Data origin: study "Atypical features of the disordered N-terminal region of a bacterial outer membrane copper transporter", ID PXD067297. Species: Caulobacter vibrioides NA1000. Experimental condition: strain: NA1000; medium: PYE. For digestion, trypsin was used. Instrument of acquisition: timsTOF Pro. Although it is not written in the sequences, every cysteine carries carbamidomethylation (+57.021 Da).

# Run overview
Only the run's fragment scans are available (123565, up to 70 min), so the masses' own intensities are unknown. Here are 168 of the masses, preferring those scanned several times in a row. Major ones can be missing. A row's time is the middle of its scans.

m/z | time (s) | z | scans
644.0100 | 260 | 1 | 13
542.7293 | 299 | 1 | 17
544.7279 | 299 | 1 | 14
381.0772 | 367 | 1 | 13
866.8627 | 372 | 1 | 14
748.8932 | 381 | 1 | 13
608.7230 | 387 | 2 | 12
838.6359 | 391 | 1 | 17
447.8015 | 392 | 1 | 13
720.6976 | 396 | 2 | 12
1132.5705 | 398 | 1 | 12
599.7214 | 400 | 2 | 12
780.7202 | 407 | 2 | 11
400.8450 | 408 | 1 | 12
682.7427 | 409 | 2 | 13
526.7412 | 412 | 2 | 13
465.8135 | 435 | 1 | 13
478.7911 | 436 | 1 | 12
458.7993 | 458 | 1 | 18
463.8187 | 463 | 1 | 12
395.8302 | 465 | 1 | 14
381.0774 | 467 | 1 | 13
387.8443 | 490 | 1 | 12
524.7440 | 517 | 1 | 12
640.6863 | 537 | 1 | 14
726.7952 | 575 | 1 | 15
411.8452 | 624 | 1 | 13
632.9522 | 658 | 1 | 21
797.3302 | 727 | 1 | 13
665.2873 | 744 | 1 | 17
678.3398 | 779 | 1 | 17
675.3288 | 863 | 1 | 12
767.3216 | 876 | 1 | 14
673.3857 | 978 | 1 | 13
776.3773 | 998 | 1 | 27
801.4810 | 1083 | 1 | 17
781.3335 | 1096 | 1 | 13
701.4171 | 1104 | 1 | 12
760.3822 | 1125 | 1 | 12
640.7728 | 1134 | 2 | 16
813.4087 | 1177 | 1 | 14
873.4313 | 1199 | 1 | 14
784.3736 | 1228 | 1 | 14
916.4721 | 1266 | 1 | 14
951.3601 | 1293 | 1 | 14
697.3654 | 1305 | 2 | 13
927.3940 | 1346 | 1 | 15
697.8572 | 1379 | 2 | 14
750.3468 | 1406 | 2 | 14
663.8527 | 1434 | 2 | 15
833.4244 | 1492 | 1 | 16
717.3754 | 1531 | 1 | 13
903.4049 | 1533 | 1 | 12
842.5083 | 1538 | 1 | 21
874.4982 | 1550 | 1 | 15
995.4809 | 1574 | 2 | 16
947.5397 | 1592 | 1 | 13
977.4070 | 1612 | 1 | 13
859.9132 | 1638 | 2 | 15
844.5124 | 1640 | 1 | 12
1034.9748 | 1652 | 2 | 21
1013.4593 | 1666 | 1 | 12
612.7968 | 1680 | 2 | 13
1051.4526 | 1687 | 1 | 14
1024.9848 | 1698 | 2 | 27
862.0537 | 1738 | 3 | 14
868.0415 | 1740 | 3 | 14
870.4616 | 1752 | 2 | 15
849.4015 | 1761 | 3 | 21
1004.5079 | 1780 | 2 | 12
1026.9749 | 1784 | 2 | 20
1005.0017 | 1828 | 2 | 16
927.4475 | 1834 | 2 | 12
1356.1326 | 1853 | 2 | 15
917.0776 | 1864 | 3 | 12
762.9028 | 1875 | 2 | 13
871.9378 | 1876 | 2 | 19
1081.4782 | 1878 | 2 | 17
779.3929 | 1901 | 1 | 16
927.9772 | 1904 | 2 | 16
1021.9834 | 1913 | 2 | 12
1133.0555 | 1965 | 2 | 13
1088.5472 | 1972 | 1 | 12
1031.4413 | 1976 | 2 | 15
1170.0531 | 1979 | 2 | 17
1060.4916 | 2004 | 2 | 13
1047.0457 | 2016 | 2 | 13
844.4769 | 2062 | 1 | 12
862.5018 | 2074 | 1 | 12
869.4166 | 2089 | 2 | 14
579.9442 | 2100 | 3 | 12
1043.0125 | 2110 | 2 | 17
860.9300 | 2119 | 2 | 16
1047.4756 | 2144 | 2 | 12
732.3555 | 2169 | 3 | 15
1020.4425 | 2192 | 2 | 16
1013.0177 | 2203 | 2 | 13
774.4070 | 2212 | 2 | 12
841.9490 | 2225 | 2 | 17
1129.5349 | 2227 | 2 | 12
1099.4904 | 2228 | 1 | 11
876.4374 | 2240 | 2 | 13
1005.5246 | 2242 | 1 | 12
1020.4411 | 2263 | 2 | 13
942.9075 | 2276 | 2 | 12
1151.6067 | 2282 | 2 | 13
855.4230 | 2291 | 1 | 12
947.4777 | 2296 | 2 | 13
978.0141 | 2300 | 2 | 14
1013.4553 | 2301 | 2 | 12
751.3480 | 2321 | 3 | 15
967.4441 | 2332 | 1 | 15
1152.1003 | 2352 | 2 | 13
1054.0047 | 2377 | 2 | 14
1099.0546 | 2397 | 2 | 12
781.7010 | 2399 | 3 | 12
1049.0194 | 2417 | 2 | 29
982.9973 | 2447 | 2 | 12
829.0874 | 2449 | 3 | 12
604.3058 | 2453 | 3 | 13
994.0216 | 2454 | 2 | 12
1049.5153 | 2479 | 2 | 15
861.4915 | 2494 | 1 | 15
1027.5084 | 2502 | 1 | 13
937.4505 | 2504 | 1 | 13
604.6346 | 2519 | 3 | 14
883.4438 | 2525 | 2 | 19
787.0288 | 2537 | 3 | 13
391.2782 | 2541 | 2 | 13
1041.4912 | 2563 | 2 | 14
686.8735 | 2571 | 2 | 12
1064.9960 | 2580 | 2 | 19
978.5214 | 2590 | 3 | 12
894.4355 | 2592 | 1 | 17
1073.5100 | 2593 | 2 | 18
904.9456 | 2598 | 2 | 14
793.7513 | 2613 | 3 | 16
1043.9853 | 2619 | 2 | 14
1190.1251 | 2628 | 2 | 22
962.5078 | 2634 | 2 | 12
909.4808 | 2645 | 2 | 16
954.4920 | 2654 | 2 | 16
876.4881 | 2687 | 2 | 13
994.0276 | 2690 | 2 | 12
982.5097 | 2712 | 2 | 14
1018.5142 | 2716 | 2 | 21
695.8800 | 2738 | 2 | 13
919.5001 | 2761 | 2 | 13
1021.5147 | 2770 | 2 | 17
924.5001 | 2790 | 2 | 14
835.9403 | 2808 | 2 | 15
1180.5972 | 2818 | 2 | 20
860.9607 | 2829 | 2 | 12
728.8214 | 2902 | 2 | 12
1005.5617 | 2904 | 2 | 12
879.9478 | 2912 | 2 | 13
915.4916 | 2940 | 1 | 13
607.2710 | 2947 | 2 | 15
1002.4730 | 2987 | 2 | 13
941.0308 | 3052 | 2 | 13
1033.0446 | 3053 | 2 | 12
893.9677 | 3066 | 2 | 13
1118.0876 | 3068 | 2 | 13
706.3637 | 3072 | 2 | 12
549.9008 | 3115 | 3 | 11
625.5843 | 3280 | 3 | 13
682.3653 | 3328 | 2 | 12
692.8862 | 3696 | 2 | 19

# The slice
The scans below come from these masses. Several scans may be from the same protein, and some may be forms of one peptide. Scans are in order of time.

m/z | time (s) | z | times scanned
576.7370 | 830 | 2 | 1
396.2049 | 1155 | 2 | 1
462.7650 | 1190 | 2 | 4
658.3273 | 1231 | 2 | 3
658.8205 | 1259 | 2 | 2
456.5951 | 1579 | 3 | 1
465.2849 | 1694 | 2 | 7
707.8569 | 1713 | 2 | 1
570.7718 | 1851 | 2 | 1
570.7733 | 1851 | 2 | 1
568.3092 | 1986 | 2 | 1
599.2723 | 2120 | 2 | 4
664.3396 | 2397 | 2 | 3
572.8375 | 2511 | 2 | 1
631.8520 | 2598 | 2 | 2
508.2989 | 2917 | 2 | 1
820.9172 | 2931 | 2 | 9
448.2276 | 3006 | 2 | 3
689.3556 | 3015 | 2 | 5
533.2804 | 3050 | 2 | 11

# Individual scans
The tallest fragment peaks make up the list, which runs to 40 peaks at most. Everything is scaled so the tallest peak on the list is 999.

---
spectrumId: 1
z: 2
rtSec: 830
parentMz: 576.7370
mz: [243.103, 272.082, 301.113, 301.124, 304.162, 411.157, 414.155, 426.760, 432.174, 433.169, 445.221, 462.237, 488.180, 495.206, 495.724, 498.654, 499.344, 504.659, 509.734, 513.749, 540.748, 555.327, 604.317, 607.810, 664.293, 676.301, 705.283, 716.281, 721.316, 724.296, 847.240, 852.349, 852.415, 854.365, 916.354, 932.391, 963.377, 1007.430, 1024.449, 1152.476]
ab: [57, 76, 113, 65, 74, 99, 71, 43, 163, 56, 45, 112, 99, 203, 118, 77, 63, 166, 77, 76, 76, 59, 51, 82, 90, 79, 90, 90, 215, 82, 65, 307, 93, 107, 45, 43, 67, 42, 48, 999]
Peptide: YHMGASSDRE (prob. 99%)
Fragment ions:
  304.16 y2
  664.29 y6
  721.32 y7
  852.35 y8
  495.21 y9^2
  301.12 b2
  432.17 b3
  414.16 b3-H2O
  716.28 b7-H2O
  1152.48 p

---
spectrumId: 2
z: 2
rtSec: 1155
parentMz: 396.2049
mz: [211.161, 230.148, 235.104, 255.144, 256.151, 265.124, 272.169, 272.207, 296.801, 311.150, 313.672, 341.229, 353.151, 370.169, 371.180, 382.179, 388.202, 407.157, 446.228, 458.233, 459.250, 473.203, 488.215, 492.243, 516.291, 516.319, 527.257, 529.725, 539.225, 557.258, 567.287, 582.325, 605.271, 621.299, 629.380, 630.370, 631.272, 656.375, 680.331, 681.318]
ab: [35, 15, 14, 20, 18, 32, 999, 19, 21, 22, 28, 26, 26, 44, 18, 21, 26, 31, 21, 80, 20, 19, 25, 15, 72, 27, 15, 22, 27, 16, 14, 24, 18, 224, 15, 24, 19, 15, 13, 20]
Peptide: unknown

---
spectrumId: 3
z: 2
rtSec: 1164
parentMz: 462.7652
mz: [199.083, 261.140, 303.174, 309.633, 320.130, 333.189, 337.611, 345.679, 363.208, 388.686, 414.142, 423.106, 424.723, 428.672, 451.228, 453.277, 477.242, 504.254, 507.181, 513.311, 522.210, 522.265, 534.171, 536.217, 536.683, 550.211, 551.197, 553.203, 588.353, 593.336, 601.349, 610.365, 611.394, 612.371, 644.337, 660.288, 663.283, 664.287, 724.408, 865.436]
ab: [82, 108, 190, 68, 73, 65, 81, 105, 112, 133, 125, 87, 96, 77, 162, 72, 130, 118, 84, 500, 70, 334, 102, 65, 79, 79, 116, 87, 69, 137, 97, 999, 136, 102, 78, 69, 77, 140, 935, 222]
Peptide: TVNPPIQR (prob. 98%)
Fragment ions:
  303.17 y2
  513.31 y4
  610.37 y5
  724.41 y6
  593.34 y5-NH3

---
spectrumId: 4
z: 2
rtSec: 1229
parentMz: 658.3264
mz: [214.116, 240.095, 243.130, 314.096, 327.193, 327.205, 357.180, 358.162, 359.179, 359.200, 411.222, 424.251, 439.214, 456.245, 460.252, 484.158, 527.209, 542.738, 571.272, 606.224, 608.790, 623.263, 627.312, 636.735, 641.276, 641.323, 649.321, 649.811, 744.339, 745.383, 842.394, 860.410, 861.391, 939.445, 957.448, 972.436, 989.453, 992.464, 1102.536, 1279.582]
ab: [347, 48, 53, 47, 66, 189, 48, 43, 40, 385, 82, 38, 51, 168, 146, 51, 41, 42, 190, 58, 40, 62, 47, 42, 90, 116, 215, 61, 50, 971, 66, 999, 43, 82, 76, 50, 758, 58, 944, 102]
Peptide: VNIEDSPTTPSR (prob. 99%)
Fragment ions:
  359.20 y3
  460.25 y4
  745.38 y7
  860.41 y8
  989.45 y9
  1102.54 y10
  608.79 y11^2
  214.12 b2
  327.21 b3
  456.25 b4
  571.27 b5
  957.45 b9
  641.32 y6-NH3
  842.39 y8-H2O
  972.44 y9-NH3
  439.21 b4-NH3
  641.28 b6-NH3
  939.45 b9-H2O
  649.32 p-H2O^2
  649.81 p-NH3^2
  358.16 int(IED)

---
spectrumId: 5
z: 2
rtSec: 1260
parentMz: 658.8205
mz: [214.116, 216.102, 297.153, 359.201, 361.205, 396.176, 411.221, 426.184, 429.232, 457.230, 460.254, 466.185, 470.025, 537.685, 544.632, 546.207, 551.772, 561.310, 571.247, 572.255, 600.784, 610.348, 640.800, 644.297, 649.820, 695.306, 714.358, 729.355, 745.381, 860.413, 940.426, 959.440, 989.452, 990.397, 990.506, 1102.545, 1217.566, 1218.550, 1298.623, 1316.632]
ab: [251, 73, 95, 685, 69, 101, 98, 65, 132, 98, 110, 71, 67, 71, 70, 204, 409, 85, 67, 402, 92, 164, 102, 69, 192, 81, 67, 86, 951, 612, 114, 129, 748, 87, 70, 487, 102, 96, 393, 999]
Compared with scan 4, this peptide measures about 0.99 Da heavier. Shared peaks include scan 4's y3, y4, y7, y8, y9 and y10. Shifted by that mass: that scan's b4 to 457.23, b5 to 572.26.
Peptide: VN(+0.98)IEDSPTTPSR (prob. 98%)
Fragment ions:
  359.20 y3
  460.25 y4
  561.31 y5
  745.38 y7
  860.41 y8
  989.45 y9
  1102.55 y10
  551.77 y10^2
  1217.57 y11
  457.23 b4
  572.26 b5
  600.78 y11-NH3^2
  940.43 b9-H2O
  429.23 a4
  649.82 p-H2O^2
  1316.63 p

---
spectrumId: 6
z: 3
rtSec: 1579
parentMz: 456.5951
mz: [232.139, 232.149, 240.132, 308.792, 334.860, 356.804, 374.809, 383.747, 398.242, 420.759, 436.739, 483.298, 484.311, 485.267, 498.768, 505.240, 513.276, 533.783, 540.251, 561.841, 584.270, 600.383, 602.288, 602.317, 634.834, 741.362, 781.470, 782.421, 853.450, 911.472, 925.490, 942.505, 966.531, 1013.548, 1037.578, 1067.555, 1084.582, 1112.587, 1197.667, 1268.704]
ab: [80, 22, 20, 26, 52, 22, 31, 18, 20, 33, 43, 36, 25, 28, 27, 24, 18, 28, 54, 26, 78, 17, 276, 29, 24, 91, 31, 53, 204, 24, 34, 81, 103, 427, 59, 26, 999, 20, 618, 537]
Peptide: VAIAAALRPTGDGR (prob. 99%)
Fragment ions:
  232.14 y2
  505.24 y5
  602.29 y6
  942.51 y9
  1013.55 y10
  1084.58 y11
  1197.67 y12
  1268.70 y13
  383.75 b8^2
  741.36 y7-NH3
  925.49 y9-NH3
  498.77 y10-NH3^2
  1067.56 y11-NH3
  533.78 y11-H2O^2

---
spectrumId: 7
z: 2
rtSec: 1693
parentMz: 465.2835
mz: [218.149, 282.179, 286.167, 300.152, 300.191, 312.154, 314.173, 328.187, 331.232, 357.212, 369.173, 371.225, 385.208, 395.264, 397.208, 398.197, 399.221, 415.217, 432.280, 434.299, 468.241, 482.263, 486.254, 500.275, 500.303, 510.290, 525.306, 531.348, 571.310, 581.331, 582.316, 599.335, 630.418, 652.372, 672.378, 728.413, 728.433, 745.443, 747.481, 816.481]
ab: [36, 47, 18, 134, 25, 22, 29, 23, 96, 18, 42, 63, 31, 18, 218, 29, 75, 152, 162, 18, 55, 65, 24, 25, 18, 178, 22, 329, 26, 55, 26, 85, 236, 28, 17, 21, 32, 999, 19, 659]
Peptide: LADVVTIAK (prob. 99%)
Fragment ions:
  218.15 y2
  331.23 y3
  432.28 y4
  531.35 y5
  630.42 y6
  745.44 y7
  816.48 y8
  300.15 b3
  399.22 b4
  599.34 b6
  728.41 y7-NH3
  581.33 b6-H2O
  371.23 a4
  282.18 int(VVT-H2O)
  300.19 int(VVT)
  385.21 int(ADVV)
  415.22 int(DVVT)

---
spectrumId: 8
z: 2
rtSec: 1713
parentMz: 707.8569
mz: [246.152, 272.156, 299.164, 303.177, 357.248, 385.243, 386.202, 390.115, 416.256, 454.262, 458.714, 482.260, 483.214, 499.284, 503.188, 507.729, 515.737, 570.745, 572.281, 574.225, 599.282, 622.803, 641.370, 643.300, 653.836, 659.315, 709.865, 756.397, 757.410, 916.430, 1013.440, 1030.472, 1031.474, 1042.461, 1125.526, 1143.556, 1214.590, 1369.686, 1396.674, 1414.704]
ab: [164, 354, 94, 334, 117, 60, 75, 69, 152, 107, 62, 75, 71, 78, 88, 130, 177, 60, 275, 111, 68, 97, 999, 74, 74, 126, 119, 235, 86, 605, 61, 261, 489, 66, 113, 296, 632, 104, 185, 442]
Peptide: SLALNCDPQLGAR (prob. 99%)
Fragment ions:
  246.15 y2
  303.18 y3
  416.26 y4
  641.37 y6
  756.40 y7
  916.43 y8
  458.71 y8^2
  1030.47 y9
  515.74 y9^2
  1143.56 y10
  572.28 y10^2
  1214.59 y11
  272.16 b3
  385.24 b4
  499.28 b5
  659.32 b6
  1013.44 y9-NH3
  1125.53 y10-H2O
  599.28 y11-NH3^2
  482.26 b5-NH3
  357.25 a4
  1414.70 p
  503.19 int(LNCD)

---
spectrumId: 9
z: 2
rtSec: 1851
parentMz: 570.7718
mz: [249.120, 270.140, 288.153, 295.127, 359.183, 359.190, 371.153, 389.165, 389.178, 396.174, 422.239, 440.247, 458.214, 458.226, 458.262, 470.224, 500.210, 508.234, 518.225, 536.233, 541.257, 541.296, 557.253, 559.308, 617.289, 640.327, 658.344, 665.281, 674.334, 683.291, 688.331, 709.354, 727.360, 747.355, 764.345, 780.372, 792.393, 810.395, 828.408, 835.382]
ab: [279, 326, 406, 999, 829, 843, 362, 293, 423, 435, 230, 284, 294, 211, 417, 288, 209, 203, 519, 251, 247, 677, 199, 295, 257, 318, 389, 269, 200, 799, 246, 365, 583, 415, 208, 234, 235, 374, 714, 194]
Peptide: STVAVTDATFE (prob. 99%)
Fragment ions:
  295.13 y2
  396.17 y3
  683.29 y6
  288.15 b3
  359.19 b4
  458.26 b5
  559.31 b6
  674.33 b7
  665.28 y6-H2O
  764.35 y7-H2O
  835.38 y8-H2O
  270.14 b3-H2O
  440.25 b5-H2O
  541.30 b6-H2O
  727.36 b8-H2O
  828.41 b9-H2O
  249.12 int(TF)
  389.17 int(TDAT)

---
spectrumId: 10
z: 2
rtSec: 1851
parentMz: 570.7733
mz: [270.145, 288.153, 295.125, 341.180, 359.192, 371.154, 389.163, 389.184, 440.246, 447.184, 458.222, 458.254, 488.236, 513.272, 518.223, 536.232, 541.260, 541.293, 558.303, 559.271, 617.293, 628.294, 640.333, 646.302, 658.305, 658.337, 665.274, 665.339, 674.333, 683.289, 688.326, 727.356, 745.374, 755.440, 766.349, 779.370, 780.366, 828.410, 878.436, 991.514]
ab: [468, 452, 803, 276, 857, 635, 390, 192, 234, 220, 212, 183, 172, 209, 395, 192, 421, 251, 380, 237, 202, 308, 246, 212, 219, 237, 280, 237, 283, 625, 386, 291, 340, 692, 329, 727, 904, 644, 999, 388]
Same precursor as scan 9 and at about the same time. Shared peaks include that scan's b3, b4, b5, b7, y2 and y6.
Peptide: STVAVTDATFE (prob. 99%)
Fragment ions:
  295.13 y2
  683.29 y6
  288.15 b3
  359.19 b4
  458.25 b5
  674.33 b7
  745.37 b8
  665.27 y6-H2O
  270.15 b3-H2O
  341.18 b4-H2O
  440.25 b5-H2O
  541.29 b6-H2O
  727.36 b8-H2O
  828.41 b9-H2O
  389.16 int(TDAT)

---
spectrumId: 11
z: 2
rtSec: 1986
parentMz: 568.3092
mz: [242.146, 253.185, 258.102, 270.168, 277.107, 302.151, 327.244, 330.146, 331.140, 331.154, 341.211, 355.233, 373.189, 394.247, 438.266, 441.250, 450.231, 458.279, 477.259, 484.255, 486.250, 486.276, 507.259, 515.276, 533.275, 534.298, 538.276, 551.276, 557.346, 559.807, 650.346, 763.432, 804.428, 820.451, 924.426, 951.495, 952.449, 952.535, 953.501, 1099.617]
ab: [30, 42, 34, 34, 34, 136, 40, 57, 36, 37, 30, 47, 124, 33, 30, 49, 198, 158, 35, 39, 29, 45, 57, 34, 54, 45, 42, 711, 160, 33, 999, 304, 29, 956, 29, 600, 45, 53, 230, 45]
Peptide: ALMGLVTSSTR (prob. 99%)
Fragment ions:
  450.23 y4
  551.28 y5
  650.35 y6
  763.43 y7
  820.45 y8
  951.50 y9
  373.19 b4
  486.28 b5
  458.28 a5
  302.15 int(LMG)

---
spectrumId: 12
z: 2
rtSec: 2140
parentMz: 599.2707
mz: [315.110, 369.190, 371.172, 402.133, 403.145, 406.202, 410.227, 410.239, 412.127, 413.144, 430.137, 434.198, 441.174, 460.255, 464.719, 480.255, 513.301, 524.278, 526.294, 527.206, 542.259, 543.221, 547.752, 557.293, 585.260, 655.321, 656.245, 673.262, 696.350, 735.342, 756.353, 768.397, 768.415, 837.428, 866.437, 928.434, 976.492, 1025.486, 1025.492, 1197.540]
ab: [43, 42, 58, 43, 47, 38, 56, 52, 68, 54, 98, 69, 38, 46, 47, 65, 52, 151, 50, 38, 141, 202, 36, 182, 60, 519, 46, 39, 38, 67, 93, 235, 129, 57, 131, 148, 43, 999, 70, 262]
Peptide: DGPCLMTFTR (prob. 99%)
Fragment ions:
  524.28 y4
  655.32 y5
  928.43 y7
  464.72 y7^2
  1025.49 y8
  430.14 b4
  543.22 b5
  406.20 y3-NH3
  412.13 b4-H2O
  656.25 b6-H2O
  1197.54 p
  315.11 int(GPC)
  371.17 int(PCL)

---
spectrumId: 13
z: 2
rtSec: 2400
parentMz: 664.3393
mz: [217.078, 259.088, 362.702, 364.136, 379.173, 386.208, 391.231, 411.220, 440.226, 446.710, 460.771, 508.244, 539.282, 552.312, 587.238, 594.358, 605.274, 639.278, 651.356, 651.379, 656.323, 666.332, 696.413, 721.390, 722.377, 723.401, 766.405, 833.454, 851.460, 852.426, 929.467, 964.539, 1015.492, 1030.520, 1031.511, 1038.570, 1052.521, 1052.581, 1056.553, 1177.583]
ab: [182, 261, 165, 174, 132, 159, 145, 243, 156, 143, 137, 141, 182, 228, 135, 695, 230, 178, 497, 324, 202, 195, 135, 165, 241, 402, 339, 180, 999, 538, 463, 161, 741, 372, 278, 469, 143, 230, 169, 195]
Peptide: QIAPALEQLSEE (prob. 85%)
Fragment ions:
  364.14 y3
  605.27 y5
  1015.49 y9
  594.36 b6
  723.40 b7
  851.46 b8
  964.54 b9
  259.09 y2-H2O
  833.45 b8-H2O
  411.22 int(PALE)
  539.28 int(PALEQ)

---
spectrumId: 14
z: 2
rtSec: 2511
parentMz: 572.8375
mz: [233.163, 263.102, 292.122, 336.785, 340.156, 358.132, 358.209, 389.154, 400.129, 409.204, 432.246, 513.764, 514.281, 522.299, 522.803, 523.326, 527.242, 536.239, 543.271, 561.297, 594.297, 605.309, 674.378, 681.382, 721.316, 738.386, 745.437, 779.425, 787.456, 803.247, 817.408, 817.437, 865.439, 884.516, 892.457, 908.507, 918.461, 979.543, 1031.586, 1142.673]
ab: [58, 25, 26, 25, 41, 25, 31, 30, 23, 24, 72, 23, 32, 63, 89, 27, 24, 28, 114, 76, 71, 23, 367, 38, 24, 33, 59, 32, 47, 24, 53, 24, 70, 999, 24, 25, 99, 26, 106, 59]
Peptide: LFPLIQASAGK (prob. 99%)
Fragment ions:
  561.30 y6
  674.38 y7
  787.46 y8
  884.52 y9
  1031.59 y10
  358.21 b3
  233.16 a2

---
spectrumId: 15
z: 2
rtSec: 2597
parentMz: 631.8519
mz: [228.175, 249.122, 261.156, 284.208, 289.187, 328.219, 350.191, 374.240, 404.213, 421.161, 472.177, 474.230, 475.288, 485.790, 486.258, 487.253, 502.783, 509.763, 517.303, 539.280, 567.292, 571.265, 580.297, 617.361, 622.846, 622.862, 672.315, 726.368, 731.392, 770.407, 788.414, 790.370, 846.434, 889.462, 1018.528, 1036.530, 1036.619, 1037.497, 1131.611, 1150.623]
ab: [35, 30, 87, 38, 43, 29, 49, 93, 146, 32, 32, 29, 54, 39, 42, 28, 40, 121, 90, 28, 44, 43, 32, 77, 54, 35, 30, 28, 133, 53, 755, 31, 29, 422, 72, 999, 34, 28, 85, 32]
Peptide: LLFTGDVIDAAK (prob. 99%)
Fragment ions:
  289.19 y3
  404.21 y4
  731.39 y7
  788.41 y8
  889.46 y9
  1036.53 y10
  374.24 b3
  475.29 b4
  770.41 y8-H2O
  1018.53 y10-H2O
  509.76 y10-H2O^2
  1131.61 y11-H2O
  622.85 p-H2O^2
  249.12 int(FT)

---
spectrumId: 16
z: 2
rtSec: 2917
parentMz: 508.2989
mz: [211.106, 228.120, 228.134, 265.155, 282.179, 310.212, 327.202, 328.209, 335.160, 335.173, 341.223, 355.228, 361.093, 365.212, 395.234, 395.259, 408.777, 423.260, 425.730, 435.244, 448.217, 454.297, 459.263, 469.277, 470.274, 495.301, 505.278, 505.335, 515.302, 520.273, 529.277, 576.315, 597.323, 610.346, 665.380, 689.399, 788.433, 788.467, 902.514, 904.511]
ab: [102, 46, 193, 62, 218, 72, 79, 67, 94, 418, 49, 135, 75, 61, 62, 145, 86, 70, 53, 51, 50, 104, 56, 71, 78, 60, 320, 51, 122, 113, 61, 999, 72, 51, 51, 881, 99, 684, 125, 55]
Peptide: LNVLAAVMGK (prob. 99%)
Fragment ions:
  335.17 y3
  505.28 y5
  576.32 y6
  689.40 y7
  788.47 y8
  902.51 y9
  228.13 b2
  327.20 b3
  211.11 b2-NH3
  423.26 b4-NH3

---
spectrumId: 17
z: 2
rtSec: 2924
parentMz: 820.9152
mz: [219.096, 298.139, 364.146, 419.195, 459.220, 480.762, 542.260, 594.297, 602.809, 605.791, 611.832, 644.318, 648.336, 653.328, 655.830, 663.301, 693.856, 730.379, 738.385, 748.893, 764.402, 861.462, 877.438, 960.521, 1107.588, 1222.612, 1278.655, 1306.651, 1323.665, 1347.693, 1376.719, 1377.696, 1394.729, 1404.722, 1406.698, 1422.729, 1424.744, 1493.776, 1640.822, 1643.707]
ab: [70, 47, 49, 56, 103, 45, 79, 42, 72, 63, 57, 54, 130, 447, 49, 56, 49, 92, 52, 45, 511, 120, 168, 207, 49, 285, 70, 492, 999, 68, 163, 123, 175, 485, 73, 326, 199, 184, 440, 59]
Peptide: not identified

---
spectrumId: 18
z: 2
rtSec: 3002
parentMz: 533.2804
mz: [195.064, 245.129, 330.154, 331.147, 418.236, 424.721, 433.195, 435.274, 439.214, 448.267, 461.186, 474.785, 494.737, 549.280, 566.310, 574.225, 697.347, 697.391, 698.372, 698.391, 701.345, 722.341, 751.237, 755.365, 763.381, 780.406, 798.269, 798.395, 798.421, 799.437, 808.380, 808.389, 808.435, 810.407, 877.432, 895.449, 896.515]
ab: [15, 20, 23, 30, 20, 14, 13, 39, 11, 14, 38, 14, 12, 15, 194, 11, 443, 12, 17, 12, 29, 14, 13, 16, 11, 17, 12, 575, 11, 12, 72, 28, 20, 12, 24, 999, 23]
Peptide: GIPTMMLFR (prob. 99%)
Fragment ions:
  435.27 y3
  566.31 y4
  697.35 y5
  798.40 y6
  895.45 y7
  549.28 y4-NH3
  877.43 y7-H2O
  245.13 int(ML)
  461.19 int(PTMM)

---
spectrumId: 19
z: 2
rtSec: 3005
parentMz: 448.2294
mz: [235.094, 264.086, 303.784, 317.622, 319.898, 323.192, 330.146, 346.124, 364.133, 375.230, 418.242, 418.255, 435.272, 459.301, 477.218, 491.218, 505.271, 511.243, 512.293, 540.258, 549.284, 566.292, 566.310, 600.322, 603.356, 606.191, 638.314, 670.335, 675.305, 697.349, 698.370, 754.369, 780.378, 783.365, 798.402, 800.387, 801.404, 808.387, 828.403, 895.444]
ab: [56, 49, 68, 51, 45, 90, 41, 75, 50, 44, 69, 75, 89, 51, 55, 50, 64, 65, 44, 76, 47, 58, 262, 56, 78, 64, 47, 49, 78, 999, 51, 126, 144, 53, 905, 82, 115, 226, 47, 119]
Relative to scan 18, the neutral mass is about 170.10 Da lighter. Shared peaks include that scan's y3, y4, y5 and y6.
Peptide: PTMMLFR (prob. 95%)
Fragment ions:
  435.27 y3
  566.31 y4
  697.35 y5
  798.40 y6
  330.15 b3
  418.24 y3-NH3
  549.28 y4-NH3
  780.38 y6-H2O
  346.12 int(TMM-H2O)
  364.13 int(TMM)
  477.22 int(TMML)

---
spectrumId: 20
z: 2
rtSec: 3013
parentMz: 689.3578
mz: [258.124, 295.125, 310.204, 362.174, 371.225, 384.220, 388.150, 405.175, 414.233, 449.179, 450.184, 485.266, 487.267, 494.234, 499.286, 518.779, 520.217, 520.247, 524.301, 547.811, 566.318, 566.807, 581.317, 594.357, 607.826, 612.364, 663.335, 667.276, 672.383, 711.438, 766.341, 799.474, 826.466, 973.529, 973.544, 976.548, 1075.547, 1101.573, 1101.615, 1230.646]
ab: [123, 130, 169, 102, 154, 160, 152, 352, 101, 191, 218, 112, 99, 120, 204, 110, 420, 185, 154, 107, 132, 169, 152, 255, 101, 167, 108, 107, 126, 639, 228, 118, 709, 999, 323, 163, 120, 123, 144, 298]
Peptide: SSKPVLVDFWAE (prob. 99%)
Fragment ions:
  405.18 y3
  667.28 y5
  766.34 y6
  1075.55 y9
  499.29 b5
  612.36 b6
  711.44 b7
  826.47 b8
  973.53 b9
  487.27 b9^2
  1230.65 b11
  594.36 b6-H2O
  258.12 int(WA)
  449.18 int(DFW)
  520.22 int(DFWA)

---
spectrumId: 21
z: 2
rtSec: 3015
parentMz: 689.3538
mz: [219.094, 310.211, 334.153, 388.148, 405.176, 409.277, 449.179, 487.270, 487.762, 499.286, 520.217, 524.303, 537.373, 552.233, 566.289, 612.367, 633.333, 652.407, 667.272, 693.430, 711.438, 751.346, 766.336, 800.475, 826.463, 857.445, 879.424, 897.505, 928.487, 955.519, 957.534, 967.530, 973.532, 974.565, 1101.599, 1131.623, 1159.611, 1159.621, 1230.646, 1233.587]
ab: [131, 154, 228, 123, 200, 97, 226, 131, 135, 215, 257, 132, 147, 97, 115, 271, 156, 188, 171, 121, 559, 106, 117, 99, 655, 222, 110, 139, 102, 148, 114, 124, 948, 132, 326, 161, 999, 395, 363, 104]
Same precursor as scan 20 and at about the same time. The peaks in common include scan 20's b7, b8, b9, b9^2, b11, y3, y5 and y6.
Peptide: SSKPVLVDFWAE (prob. 99%)
Fragment ions:
  219.09 y2
  405.18 y3
  667.27 y5
  766.34 y6
  879.42 y7
  499.29 b5
  612.37 b6
  711.44 b7
  826.46 b8
  973.53 b9
  487.27 b9^2
  1159.61 b10
  1230.65 b11
  693.43 b7-H2O
  955.52 b9-H2O
  1131.62 a10
  310.21 int(PVL)
  334.15 int(FW)
  409.28 int(PVLV)
  449.18 int(DFW)
  520.22 int(DFWA)
  524.30 int(PVLVD)

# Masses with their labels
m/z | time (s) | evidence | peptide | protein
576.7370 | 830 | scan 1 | YHMGASSDRE | sucA
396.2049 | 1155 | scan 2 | not assigned | -
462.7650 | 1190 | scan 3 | TVNPPIQR | Cystathionine beta-lyase (A0A0H3C825)
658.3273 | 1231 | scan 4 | VNIEDSPTTPSR | Thioredoxin (A0A0H3CDN9)
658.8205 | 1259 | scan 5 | VN(+0.98)IEDSPTTPSR | Thioredoxin (A0A0H3CDN9)
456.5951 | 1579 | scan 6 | VAIAAALRPTGDGR | DUF2939 domain-containing protein (A0A0H3C4C3)
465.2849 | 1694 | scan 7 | LADVVTIAK | Thioredoxin (A0A0H3CDN9)
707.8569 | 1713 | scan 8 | SLALNCDPQLGAR | Cystathionine beta-lyase (A0A0H3C825)
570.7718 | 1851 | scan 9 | STVAVTDATFE | Thioredoxin (A0A0H3CDN9)
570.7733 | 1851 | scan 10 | STVAVTDATFE | Thioredoxin (A0A0H3CDN9)
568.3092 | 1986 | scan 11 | ALMGLVTSSTR | Cystathionine beta-lyase (A0A0H3C825)
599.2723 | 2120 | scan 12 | DGPCLMTFTR | DUF2939 domain-containing protein (A0A0H3C4C3)
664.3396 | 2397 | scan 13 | QIAPALEQLSEE | Thioredoxin (A0A0H3CDN9)
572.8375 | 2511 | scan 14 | LFPLIQASAGK | nuoL
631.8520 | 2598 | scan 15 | LLFTGDVIDAAK | 3-hydroxybutyryl-CoA dehydratase (A0A0H3CCN9)
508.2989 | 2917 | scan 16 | LNVLAAVMGK | sucA
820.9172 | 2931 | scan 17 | not assigned | -
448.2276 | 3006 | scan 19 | PTMMLFR | Thioredoxin (A0A0H3CDN9)
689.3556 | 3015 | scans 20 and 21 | SSKPVLVDFWAE | Thioredoxin (A0A0H3CDN9)
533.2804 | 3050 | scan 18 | GIPTMMLFR | Thioredoxin (A0A0H3CDN9)

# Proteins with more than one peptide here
- Scans 1 and 16: 2 peptides of 2-oxoglutarate dehydrogenase E1 component (sucA, A0A0H3C4B5). These scans cover residues 297-306 and 333-342 of its 987 residues.
- Scans 3, 8 and 11: 3 peptides of Cystathionine beta-lyase (CCNA_01491, A0A0H3C825). These scans cover residues 20-27, 131-141 and 335-347 of its 386 residues.
- Scans 4, 5, 7, 9, 10, 13, 18, 19, 20 and 21: 7 peptides of Thioredoxin (CCNA_03653, A0A0H3CDN9). These scans cover residues 2-12, 18-29, 36-68 and 73-81 of its 110 residues.
- Scans 6 and 12: 2 peptides of DUF2939 domain-containing protein (CCNA_00039, A0A0H3C4C3). These scans cover residues 123-136 and 143-152 of its 172 residues.